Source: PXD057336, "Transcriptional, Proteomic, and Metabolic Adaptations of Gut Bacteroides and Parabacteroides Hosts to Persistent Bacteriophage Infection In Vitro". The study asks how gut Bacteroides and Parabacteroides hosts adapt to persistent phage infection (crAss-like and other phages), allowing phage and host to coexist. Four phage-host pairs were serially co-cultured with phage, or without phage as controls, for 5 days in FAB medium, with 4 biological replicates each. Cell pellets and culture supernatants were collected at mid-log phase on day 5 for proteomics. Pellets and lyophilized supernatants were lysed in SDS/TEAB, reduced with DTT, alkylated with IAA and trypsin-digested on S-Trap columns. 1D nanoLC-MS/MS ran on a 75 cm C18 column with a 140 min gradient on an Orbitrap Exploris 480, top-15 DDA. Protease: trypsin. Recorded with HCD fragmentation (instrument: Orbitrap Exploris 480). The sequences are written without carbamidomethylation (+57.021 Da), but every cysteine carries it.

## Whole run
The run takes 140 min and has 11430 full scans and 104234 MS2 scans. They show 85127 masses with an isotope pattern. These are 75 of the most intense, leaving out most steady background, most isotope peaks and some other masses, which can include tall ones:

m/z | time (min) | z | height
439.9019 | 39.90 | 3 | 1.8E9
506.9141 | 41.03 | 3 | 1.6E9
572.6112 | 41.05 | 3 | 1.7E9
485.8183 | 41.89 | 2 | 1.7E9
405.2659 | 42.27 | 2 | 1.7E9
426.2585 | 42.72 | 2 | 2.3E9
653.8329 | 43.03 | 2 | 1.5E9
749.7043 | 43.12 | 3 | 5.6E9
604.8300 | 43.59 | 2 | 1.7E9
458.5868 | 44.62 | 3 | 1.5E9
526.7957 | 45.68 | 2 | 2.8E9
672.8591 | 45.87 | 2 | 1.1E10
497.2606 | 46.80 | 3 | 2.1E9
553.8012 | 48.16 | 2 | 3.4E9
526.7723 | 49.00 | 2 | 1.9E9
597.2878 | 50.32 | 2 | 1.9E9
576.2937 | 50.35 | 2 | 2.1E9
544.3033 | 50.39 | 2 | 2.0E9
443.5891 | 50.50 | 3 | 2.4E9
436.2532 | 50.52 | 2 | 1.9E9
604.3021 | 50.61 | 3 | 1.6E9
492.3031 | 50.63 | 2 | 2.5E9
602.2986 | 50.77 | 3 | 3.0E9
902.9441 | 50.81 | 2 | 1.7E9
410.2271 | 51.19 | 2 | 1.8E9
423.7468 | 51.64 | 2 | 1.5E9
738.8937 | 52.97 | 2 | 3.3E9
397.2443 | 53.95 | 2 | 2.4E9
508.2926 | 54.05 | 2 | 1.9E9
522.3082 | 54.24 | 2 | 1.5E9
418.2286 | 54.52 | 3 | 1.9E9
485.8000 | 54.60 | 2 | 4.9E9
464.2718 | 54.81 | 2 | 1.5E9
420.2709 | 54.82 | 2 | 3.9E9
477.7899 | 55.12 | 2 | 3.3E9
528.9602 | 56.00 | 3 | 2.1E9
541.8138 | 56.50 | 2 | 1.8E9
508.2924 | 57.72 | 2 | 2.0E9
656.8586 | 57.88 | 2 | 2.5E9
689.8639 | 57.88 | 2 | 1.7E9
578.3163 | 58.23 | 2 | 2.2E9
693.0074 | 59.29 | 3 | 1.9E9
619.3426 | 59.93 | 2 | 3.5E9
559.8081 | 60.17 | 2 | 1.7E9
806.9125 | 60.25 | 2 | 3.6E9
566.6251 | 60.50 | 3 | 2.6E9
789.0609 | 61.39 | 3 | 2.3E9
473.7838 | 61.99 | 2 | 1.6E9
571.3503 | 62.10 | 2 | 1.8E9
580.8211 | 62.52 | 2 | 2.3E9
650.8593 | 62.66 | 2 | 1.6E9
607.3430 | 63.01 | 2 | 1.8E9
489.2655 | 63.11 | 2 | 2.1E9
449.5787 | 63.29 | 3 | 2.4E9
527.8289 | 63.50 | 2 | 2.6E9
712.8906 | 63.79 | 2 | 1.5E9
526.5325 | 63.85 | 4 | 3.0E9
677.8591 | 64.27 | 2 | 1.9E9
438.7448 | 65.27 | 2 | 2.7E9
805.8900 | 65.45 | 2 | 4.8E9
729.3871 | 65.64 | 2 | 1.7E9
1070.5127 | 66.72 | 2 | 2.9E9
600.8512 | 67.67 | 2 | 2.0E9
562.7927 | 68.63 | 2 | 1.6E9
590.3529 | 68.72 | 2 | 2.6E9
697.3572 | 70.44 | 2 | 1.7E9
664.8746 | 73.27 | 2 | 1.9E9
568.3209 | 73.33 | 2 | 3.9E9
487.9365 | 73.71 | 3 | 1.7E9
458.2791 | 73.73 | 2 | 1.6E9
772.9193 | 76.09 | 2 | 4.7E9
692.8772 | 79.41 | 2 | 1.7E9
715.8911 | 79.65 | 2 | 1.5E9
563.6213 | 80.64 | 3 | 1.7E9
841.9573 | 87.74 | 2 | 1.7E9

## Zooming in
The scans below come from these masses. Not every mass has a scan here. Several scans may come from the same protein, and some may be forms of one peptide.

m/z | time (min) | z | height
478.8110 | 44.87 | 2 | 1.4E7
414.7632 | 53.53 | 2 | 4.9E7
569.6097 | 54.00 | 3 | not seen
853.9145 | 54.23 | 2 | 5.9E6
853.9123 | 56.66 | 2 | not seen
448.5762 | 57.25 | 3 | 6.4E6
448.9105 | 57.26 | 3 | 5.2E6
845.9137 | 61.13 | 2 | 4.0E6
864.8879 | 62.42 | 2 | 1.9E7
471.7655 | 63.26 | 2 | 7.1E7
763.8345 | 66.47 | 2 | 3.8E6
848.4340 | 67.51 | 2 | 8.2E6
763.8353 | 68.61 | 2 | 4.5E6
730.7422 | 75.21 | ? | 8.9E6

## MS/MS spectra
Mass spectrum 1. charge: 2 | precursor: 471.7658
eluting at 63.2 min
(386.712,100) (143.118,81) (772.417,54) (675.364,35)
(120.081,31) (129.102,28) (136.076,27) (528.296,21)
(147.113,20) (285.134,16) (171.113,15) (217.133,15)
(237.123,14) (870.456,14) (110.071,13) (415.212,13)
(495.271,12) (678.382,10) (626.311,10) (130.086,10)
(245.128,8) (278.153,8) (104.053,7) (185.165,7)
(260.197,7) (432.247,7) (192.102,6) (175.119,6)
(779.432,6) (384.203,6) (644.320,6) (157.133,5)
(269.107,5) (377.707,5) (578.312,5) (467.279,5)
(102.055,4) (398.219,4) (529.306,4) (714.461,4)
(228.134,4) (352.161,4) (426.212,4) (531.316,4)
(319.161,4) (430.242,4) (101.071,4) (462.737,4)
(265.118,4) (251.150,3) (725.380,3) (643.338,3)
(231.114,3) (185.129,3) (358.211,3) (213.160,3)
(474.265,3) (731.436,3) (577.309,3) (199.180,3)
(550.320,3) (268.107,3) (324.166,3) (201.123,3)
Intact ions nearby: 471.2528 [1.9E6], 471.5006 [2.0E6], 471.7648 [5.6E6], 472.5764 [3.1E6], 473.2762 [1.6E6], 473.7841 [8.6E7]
Assignments: y1 +K at 147.113, y2 +M at 278.153, y3 +H at 415.212, y4 +L at 528.296, y5 +F at 675.364, y6 +P at 772.417, y6^2 at 386.712, b2 +GL at 171.113, y1-18 at 129.102, y1-17 at 130.086, a2 at 143.118, internal-PF-28 at 217.133, internal-PF at 245.128, internal-LH at 251.150, internal-HM at 269.107, internal-LPF at 358.211, internal-FLH at 398.219, internal-PFLH at 495.271, internal-PFLHM at 626.311, imm(M) at 104.053, imm(H) at 110.071, imm(F) at 120.081
Candidate: GLPFLHMK
How sure: confident
Source protein: Beta-ketoacyl-[acyl-carrier-protein] synthase III (fabH, A0A412XZ47, Bacteroides intestinalis)
Probable co-eluting peptide: YTFVLGDK/2 at m/z 471.75, with b2 at 265.118, y3 at 319.161, y4 at 432.247, y5 at 531.316, y6 at 678.382, y7 at 779.432

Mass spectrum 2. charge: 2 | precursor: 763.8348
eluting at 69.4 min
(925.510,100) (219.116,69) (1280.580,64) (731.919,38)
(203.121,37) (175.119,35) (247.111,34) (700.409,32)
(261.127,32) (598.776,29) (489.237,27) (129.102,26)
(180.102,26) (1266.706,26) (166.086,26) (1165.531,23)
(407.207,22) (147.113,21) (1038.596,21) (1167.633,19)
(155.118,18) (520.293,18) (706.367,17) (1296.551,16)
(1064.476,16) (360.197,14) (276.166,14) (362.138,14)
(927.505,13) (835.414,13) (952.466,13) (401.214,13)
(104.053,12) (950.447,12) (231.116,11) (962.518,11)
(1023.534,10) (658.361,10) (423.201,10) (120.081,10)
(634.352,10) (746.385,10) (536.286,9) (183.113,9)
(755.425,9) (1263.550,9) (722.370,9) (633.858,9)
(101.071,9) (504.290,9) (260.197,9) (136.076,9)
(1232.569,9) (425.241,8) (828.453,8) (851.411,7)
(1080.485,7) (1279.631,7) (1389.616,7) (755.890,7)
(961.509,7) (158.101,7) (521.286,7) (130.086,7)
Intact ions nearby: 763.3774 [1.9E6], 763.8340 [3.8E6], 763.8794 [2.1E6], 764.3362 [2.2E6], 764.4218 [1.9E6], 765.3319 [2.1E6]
Assignments: y1 +R at 175.119, y2 +T at 276.166, y3 +M at 407.207, y4 +I at 520.293, y5 +W at 706.367, y6 +E at 835.414, y7 +D at 950.447, y8 +N at 1064.476, y9 +T at 1165.531, b2 +M(ox)V at 247.111, b3 +D at 362.138, y10-17 at 1263.550, b2-64 at 183.113, a2 at 219.116, imm(M) at 104.053
Candidate: M(ox)VDTNDEWIMTR
How sure: confident
Source protein: Beta-ketoacyl-[acyl-carrier-protein] synthase III (fabH, A0A412XZ47, Bacteroides intestinalis)
Probable co-eluting peptide: IM(ox)VELPGIKEPER/2 at m/z 763.92, with b2 at 261.127, b3 at 360.197, y3 at 401.214, b4 at 489.237, y7 at 828.453, y8 at 925.510, y9 at 1038.596, y10 at 1167.633, y11 at 1266.706

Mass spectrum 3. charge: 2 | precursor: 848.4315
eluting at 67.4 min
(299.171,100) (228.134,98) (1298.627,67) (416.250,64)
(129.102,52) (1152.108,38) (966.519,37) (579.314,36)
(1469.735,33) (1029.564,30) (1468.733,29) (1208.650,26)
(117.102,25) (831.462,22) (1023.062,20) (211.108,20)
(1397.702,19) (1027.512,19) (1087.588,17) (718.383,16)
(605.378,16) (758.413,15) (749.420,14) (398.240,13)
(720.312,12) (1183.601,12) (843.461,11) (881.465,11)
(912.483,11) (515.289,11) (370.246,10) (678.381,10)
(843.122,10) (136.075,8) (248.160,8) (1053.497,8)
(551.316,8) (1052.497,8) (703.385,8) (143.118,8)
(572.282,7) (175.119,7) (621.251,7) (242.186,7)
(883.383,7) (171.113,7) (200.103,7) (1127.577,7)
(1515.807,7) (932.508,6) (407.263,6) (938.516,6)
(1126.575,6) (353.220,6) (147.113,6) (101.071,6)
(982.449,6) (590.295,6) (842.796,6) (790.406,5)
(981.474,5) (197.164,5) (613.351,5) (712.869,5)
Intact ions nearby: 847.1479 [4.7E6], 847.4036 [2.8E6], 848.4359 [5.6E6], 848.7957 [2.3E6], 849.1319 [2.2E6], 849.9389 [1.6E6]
Assignments: -
Candidate: unassigned

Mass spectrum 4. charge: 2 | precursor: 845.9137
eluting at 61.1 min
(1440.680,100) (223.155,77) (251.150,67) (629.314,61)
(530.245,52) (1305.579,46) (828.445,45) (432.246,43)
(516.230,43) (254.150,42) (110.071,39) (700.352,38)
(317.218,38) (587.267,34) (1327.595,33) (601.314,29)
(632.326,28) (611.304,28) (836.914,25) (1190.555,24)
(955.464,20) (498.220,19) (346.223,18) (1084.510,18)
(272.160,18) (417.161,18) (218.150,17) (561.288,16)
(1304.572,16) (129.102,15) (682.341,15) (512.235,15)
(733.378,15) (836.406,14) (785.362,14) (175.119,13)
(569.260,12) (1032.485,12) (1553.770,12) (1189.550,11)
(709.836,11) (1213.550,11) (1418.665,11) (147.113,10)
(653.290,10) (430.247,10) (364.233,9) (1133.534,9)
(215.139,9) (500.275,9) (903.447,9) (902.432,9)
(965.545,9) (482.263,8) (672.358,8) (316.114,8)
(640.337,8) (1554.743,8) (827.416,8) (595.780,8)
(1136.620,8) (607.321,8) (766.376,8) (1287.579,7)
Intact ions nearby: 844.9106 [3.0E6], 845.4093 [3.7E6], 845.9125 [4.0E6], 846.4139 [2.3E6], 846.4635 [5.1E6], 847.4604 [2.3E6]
Assignments: y1 +R at 175.119, y7 at 785.362, y9 +GL at 955.464, y10 +E at 1084.510, y11 +E at 1213.550, y12 +N at 1327.595, y13 +L at 1440.680, y14 +I at 1553.770, b2 +HI at 251.150, b3 +L at 364.233, b5 +NE at 607.321, b3-18 at 346.223, a2 at 223.155, precursor-18^2 at 836.914, internal-EEG at 316.114, imm(H) at 110.071
Candidate: HILNEEGLGTSYMAR
How sure: confident
Source protein: Beta-ketoacyl-[acyl-carrier-protein] synthase III (fabH, A0A412XZ47, Bacteroides intestinalis)
Probable co-eluting peptide: GTLIDGTEFDSSYKR/2 at m/z 844.91, with b3 at 272.160, b5 at 500.275, y5 at 640.337, y7 at 902.432, y10 at 1189.550, y11 at 1304.572

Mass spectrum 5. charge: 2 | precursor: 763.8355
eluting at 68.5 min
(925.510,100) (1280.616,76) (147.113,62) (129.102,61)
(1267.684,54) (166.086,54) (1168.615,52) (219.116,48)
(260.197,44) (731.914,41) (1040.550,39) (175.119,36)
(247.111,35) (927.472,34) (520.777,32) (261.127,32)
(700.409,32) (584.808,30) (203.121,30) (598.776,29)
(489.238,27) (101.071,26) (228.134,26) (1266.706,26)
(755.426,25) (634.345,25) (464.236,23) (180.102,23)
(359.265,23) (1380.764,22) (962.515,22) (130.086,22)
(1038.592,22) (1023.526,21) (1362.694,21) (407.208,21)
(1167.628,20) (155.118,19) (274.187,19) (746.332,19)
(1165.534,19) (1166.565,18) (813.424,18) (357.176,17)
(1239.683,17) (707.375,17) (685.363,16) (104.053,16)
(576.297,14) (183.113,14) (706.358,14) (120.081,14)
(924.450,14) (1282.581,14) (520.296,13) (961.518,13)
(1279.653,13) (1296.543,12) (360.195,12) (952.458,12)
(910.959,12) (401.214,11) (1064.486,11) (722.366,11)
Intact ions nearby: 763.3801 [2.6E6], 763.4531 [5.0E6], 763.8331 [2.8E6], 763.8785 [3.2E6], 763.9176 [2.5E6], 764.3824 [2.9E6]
The same precursor as scan 2. The peaks in common include that scan's b2, y1, y3, y4, y8 and y9.
Assignments: y1 +R at 175.119, y3 +MT at 407.208, y4 +I at 520.296, y8 at 1064.486, y9 +T at 1165.534, b2 +M(ox)V at 247.111, b2-64 at 183.113, a2 at 219.116, imm(M) at 104.053
Candidate: M(ox)VDTNDEWIMTR
How sure: fairly confident
Source protein: Beta-ketoacyl-[acyl-carrier-protein] synthase III (fabH, A0A412XZ47, Bacteroides intestinalis)
Probable co-eluting peptide: IM(ox)VELPGIKEPER/2 at m/z 763.92, with b2 at 261.127, b3 at 360.195, y3 at 401.214, b4 at 489.238, y8 at 925.510, y9 at 1038.592, y11 at 1266.706

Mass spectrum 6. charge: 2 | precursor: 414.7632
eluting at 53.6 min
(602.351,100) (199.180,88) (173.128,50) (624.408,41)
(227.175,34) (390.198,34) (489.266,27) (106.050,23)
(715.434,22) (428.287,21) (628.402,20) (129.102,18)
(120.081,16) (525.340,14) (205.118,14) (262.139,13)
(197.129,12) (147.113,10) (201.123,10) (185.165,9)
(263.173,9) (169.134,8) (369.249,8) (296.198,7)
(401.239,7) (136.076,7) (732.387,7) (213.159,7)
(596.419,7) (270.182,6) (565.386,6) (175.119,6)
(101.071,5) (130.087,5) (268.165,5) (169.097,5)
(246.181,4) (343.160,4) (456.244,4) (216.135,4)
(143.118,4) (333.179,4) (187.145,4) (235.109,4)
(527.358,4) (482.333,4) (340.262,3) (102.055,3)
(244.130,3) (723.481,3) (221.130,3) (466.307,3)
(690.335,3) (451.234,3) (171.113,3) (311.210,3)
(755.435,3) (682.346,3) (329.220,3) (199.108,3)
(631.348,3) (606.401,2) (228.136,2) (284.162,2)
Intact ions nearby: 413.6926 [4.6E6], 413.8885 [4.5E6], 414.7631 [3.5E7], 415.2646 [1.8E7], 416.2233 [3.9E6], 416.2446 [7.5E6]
Assignments: y1 +K at 147.113, y2 +D at 262.139, y3 +A at 333.179, y4 +G at 390.198, y5 +V at 489.266, y6 +I at 602.351, y7 +I at 715.434, b2 +II at 227.175, b3 +I at 340.262, y1-18 at 129.102, y1-17 at 130.087, y2-18 at 244.130, a2 at 199.180, internal-IV-28 at 185.165, internal-IV at 213.159, internal-VGA at 228.136, internal-IVG at 270.182, internal-VGAD at 343.160
Candidate: IIIVGADK
How sure: tentative
Lower-ranked matches: IILVGADK - tentative
The I/L forms fit the peaks equally well.
Source protein: Beta-ketoacyl-[acyl-carrier-protein] synthase III (fabH, A0A412XZ47, Bacteroides intestinalis) (or a close relative)

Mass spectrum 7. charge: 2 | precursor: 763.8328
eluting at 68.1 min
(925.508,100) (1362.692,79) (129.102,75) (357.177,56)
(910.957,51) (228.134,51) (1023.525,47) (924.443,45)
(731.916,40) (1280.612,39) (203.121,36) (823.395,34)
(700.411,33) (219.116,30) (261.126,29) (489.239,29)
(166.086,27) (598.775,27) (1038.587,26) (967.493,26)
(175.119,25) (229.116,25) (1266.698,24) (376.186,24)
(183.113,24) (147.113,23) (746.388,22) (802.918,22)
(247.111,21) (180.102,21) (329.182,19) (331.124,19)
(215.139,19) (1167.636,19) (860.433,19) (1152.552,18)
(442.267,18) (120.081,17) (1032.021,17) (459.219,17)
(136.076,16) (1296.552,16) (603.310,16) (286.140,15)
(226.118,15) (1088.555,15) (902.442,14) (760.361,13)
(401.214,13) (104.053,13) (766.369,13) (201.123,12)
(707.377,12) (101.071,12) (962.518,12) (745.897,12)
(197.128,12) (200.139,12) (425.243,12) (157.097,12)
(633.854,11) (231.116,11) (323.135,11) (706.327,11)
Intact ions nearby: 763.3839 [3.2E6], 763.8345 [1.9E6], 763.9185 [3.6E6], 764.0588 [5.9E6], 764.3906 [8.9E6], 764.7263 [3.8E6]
Assignments: y1 +R at 175.119, y10 at 1296.552, b2 +MV at 231.116, y7-64 at 902.442, a2 at 203.121, imm(M) at 104.053
Candidate: MVDTNDEWIM(ox)TR
How sure: tentative
Source protein: Beta-ketoacyl-[acyl-carrier-protein] synthase III (fabH, A0A412XZ47, Bacteroides intestinalis), if the peptide is right
Probable co-eluting peptide: IM(ox)VELPGIKEPER/2 at m/z 763.92, with b2 at 261.126, y3 at 401.214, b4 at 489.239, y8 at 925.508, y10 at 1167.636, y11 at 1266.698

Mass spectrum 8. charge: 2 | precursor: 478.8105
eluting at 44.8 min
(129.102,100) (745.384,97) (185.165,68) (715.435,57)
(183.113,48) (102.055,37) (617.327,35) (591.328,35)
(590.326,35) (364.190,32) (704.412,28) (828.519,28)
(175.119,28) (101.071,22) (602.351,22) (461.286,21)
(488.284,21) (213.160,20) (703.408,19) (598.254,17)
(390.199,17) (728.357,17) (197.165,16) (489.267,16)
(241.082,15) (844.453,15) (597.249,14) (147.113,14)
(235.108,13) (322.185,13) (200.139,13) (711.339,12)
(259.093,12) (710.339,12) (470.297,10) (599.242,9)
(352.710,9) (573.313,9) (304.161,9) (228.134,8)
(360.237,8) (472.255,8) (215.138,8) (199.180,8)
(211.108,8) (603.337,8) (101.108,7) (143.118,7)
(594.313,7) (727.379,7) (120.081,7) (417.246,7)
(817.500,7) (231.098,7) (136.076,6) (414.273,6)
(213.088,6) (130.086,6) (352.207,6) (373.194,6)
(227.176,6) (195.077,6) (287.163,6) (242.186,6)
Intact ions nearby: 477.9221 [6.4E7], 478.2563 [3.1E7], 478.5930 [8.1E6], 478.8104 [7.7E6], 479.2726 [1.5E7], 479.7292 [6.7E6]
Assignments: y1 +K at 147.113, y4 +GAD at 390.199, y5 +V at 489.267, y6 +I at 602.351, y7 +I at 715.435, y8 +I at 828.519, b2 +KI at 242.186, y1-18 at 129.102, y1-17 at 130.086, a1 at 101.108, precursor-17^2 at 470.297
Candidate: KIIIVGADK
How sure: tentative
Lower-ranked matches: KIILVGADK - tentative
The I/L forms fit the peaks equally well.
Source protein: Beta-ketoacyl-[acyl-carrier-protein] synthase III (fabH, A0A412XZ47, Bacteroides intestinalis) (or a close relative)
Probable co-eluting peptide: LVQEALER/2 at m/z 479.27, with y1 at 175.119, b2 at 213.160, y2 at 304.161, y3 at 417.246, y4 at 488.284, y5 at 617.327, y6 at 745.384, y7 at 844.453

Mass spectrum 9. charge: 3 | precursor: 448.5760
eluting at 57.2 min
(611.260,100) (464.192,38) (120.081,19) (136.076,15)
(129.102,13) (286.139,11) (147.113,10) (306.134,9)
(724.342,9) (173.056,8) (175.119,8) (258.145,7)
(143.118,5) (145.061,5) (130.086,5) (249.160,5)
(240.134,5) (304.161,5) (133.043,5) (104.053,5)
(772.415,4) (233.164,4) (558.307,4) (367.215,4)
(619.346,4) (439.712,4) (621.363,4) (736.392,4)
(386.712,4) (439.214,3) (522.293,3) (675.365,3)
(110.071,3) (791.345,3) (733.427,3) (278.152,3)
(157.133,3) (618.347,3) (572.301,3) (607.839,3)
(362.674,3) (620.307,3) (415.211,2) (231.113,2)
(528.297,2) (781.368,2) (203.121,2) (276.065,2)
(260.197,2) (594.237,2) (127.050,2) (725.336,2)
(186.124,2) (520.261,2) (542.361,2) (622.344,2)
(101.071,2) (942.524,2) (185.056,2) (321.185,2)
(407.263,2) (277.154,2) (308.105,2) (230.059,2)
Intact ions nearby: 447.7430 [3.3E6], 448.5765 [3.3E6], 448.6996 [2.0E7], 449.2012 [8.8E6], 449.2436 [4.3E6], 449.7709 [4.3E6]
Compared with scan 1, the neutral mass is about 401.19 Da heavier. The peaks in common include scan 1's y1, y2, y3, y4, y5, y6 and y6^2. Moved by the same mass: that scan's b2 to 572.301 (b6 here).
Assignments: y1 +K at 147.113, y2 +M at 278.152, y3 +H at 415.211, y4 +L at 528.297, y5 +F at 675.365, y6 +P at 772.415, y6^2 at 386.712, y8 +GL at 942.524, b6 at 572.301, y1-18 at 129.102, y1-17 at 130.086, imm(M) at 104.053, imm(H) at 110.071, imm(F) at 120.081
Candidate: TDGKGLPFLHMK
How sure: confident
Source protein: Beta-ketoacyl-[acyl-carrier-protein] synthase III (fabH, A0A412XZ47, Bacteroides intestinalis)
Probable co-eluting peptide: DGLFCER/2 at m/z 448.70, with b2 at 173.056, y1 at 175.119, b3 at 286.139, y2 at 304.161, y3 at 464.192, y4 at 611.260, y5 at 724.342, y6 at 781.368

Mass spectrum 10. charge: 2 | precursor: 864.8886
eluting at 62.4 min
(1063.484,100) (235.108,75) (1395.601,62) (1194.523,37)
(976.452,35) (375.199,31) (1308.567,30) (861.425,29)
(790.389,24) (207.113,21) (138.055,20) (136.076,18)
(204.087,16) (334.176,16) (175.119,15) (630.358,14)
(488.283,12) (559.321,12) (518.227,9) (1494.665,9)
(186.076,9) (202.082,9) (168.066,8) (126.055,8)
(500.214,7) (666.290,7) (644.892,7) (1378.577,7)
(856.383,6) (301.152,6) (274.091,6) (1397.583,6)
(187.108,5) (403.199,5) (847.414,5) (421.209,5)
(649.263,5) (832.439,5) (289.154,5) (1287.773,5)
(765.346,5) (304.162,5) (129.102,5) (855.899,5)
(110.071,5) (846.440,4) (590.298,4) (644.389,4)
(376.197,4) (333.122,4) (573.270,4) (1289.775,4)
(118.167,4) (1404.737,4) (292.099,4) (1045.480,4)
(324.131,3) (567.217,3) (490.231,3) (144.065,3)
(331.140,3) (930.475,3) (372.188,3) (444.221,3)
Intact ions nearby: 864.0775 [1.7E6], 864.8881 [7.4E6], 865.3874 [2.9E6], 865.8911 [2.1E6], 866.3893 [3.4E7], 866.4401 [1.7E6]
Assignments: y1 +R at 175.119, y2 +E at 304.162, y3 +A at 375.199, y4 +I at 488.283, y5 +A at 559.321, y6 +A at 630.358, y7 +C at 790.389, y8 +A at 861.425, y9 +D at 976.452, y10 +S at 1063.484, y11 +M at 1194.523, y12 +N at 1308.567, y13 +S at 1395.601, y14 +V at 1494.665, b2 +YA at 235.108, b3 +V at 334.176, b4 +S at 421.209, b6 +NM at 666.290, y10-18 at 1045.480, y13-17 at 1378.577, b4-18 at 403.199, b5-17 at 518.227, b6-17 at 649.263, a2 at 207.113, precursor-17^2 at 856.383, internal-VS at 187.108, internal-SN at 202.082, internal-VSN at 301.152, internal-SNM at 333.122, internal-AVSN at 372.188, imm(Y) at 136.076
Candidate: YAVSNMSDACAAIAER
How sure: confident
Source protein: Beta-ketoacyl-[acyl-carrier-protein] synthase III (fabH, A0A412XZ47, Bacteroides intestinalis)

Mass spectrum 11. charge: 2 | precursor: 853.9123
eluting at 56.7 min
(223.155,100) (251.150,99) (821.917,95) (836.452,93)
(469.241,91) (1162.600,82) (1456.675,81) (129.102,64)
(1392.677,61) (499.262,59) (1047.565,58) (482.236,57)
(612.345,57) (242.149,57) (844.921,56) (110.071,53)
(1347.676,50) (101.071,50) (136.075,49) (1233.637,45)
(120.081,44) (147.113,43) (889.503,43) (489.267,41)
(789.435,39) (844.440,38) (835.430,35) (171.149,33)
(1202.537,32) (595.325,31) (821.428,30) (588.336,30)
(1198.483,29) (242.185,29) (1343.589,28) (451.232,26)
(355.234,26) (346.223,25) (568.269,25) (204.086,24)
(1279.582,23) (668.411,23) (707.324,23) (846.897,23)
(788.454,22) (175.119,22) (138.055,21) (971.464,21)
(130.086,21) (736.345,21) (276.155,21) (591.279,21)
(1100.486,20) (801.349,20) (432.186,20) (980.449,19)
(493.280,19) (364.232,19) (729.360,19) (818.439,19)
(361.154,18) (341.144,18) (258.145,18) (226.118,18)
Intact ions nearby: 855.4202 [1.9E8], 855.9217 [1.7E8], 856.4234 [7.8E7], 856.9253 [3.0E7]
Relative to scan 4, the neutral mass is about 16.00 Da heavier. Recurring here: scan 4's b2, b3 and y1. Moved by the same mass: scan 4's y7 to 801.349, y9 to 971.464, y12 to 1343.589, y13 to 1456.675.
Assignments: y1 +R at 175.119, y7 at 801.349, y9 +GL at 971.464, y12 +NEE at 1343.589, y13 +L at 1456.675, b2 +HI at 251.150, b3 +L at 364.232, y12-64 at 1279.582, y13-64 at 1392.677, b3-18 at 346.223, a2 at 223.155, precursor-64^2 at 821.917, imm(H) at 110.071, imm(Y) at 136.075
Candidate: HILNEEGLGTSYM(ox)AR
How sure: fairly confident
Source protein: Beta-ketoacyl-[acyl-carrier-protein] synthase III (fabH, A0A412XZ47, Bacteroides intestinalis)

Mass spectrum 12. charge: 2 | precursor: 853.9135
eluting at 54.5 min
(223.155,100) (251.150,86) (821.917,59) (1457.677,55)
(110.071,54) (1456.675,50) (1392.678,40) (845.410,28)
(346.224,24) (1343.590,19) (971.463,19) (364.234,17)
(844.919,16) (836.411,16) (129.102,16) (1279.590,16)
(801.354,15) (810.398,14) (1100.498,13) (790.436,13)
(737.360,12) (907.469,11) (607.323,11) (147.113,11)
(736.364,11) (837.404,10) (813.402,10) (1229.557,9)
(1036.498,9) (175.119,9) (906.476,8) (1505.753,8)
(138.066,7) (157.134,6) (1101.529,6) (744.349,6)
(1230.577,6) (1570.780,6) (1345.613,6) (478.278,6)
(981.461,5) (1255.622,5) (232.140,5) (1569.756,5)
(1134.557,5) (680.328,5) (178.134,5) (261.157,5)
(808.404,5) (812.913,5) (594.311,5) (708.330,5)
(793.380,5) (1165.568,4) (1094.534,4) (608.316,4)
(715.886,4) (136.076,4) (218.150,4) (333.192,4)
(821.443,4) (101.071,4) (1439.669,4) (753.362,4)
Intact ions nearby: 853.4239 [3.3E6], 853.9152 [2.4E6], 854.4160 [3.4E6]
The same precursor as scan 11, but 2 min earlier. Shared peaks include that scan's b2, b3, y1, y7, y9, y12 and y13.
Assignments: y1 +R at 175.119, y7 at 801.354, y9 +GL at 971.463, y10 +E at 1100.498, y11 +E at 1229.557, y12 +N at 1343.590, y13 +L at 1456.675, y14 +I at 1569.756, b2 +HI at 251.150, b3 +L at 364.234, b4 +N at 478.278, b5 +E at 607.323, b6 +E at 736.364, b7 +G at 793.380, b8 +L at 906.476, y7-64 at 737.360, y9-64 at 907.469, y12-64 at 1279.590, y13-64 at 1392.678, y14-64 at 1505.753, b3-18 at 346.224, a2 at 223.155, precursor-64^2 at 821.917, imm(H) at 110.071, imm(Y) at 136.076, y13 isotope at 1457.677
Candidate: HILNEEGLGTSYM(ox)AR
How sure: confident
Source protein: Beta-ketoacyl-[acyl-carrier-protein] synthase III (fabH, A0A412XZ47, Bacteroides intestinalis)

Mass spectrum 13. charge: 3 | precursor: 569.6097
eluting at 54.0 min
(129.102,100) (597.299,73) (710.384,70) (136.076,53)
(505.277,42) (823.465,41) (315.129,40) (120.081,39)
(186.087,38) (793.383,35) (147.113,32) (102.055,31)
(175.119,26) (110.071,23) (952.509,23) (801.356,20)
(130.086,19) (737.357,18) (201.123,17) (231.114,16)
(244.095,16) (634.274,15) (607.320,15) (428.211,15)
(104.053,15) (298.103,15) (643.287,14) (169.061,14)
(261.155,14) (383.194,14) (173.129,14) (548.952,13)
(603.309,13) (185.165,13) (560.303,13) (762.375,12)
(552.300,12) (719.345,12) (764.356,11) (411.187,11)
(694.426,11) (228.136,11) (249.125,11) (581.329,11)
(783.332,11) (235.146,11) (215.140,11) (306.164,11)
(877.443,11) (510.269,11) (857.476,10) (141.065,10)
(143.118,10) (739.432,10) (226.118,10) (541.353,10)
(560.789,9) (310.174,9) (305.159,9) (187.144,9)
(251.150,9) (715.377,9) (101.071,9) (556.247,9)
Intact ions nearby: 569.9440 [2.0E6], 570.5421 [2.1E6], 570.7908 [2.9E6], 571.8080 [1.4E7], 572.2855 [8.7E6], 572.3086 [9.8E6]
Same neutral mass as scan 11, in a different charge state, but 3 min earlier. The peaks in common include scan 11's b2, y1 and y7.
Assignments: y1 +R at 175.119, y5 at 643.287, y7 +GT at 801.356, b2 +HI at 251.150, b5 +LNE at 607.320, b7 +EG at 793.383, y7-64 at 737.357, imm(E) at 102.055, imm(M) at 104.053, imm(H) at 110.071, imm(Y) at 136.076
Candidate: HILNEEGLGTSYM(ox)AR
How sure: confident
Source protein: Beta-ketoacyl-[acyl-carrier-protein] synthase III (fabH, A0A412XZ47, Bacteroides intestinalis)
Probable co-eluting peptide: ANELISTYAR/2 at m/z 569.30, with b2 at 186.087, b3 at 315.129, b4 at 428.211, y4 at 510.269, y5 at 597.299, y6 at 710.384, y7 at 823.465, y8 at 952.509

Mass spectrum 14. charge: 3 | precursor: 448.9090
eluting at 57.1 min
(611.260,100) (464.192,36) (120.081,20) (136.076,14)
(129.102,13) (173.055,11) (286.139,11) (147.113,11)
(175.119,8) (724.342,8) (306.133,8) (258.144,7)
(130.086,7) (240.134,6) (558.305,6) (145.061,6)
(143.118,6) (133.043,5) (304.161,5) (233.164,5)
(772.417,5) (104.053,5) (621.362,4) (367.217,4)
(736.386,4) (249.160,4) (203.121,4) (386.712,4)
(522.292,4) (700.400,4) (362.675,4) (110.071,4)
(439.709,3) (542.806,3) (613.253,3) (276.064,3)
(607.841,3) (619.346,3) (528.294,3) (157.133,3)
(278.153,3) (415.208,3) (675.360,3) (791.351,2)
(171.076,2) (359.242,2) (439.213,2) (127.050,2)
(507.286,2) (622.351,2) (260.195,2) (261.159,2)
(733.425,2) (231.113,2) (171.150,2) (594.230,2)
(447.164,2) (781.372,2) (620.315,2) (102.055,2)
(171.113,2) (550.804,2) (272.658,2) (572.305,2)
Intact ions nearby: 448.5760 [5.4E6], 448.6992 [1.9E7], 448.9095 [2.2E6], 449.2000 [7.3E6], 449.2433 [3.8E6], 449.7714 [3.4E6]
Assignments: y1 +K at 147.113, y2 +M at 278.153, y3 +H at 415.208, y4 +L at 528.294, y5 +F at 675.360, y6 +P at 772.417, y6^2 at 386.712, b6 at 572.305, y1-18 at 129.102, y1-17 at 130.086, imm(M) at 104.053, imm(H) at 110.071, imm(F) at 120.081
Candidate: TDGKGLPFLHMK selected as M+1
How sure: fairly confident
Source protein: Beta-ketoacyl-[acyl-carrier-protein] synthase III (fabH, A0A412XZ47, Bacteroides intestinalis)

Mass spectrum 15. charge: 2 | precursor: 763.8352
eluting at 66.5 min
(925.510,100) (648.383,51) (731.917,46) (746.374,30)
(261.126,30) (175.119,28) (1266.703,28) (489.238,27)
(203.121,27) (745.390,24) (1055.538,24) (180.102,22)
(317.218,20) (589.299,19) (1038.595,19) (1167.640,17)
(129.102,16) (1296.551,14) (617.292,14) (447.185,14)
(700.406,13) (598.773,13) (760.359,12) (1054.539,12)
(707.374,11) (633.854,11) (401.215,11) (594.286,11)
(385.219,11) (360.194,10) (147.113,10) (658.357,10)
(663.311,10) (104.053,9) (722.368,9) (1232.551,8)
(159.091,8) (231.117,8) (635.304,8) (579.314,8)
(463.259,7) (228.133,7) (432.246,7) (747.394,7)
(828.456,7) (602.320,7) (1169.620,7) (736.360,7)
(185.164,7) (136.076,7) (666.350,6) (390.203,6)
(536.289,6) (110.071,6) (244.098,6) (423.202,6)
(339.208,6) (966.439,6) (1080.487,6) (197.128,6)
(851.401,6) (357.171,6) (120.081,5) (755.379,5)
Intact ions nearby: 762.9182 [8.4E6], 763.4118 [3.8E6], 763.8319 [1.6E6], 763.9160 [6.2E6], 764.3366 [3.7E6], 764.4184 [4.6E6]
Assignments: y1 +R at 175.119, y3 +M(ox)T at 423.202, y4 +I at 536.289, y5 +W at 722.368, y6 +E at 851.401, y7 +D at 966.439, y8 +N at 1080.487, y10 +DT at 1296.551, b2 +MV at 231.117, b4 +DT at 447.185, y10-64 at 1232.551, a2 at 203.121, imm(M) at 104.053, imm(W) at 159.091
Candidate: MVDTNDEWIM(ox)TR
How sure: confident
Source protein: Beta-ketoacyl-[acyl-carrier-protein] synthase III (fabH, A0A412XZ47, Bacteroides intestinalis)
Probable co-eluting peptide: IM(ox)VELPGIKEPER/2 at m/z 763.92, with b2 at 261.126, b3 at 360.194, y3 at 401.215, b4 at 489.238, b5 at 602.320, y5 at 658.357, y7 at 828.456, y8 at 925.510, y9 at 1038.595, y10 at 1167.640, y11 at 1266.703

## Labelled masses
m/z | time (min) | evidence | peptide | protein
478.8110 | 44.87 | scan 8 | KIIIVGADK (I or L uncertain) | fabH (or a close relative)
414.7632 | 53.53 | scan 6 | IIIVGADK (I or L uncertain) | fabH (or a close relative)
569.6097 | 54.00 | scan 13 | HILNEEGLGTSYM(ox)AR | fabH
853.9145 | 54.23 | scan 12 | HILNEEGLGTSYM(ox)AR | fabH
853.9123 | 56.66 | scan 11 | HILNEEGLGTSYM(ox)AR | fabH
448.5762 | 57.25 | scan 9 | TDGKGLPFLHMK | fabH
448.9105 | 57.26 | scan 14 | TDGKGLPFLHMK selected as M+1 | fabH
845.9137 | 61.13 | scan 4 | HILNEEGLGTSYMAR | fabH
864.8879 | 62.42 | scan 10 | YAVSNMSDACAAIAER | fabH
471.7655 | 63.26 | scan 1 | GLPFLHMK | fabH
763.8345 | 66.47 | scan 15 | MVDTNDEWIM(ox)TR | fabH
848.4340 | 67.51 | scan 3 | unassigned | -
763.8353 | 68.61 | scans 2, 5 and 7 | M(ox)VDTNDEWIMTR | fabH
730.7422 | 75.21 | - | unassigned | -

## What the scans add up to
- Scans 1, 2, 4, 5, 6, 8, 9, 10, 11, 12, 13, 14 and 15: 7 peptides of Beta-ketoacyl-[acyl-carrier-protein] synthase III (fabH, A0A412XZ47, Bacteroides intestinalis). These scans cover residues 28-39, 46-60, 137-145, 186-197 and 227-242 of its 334 residues. 2 of the peptides could also come from a close relative. Scan 7 may belong here too.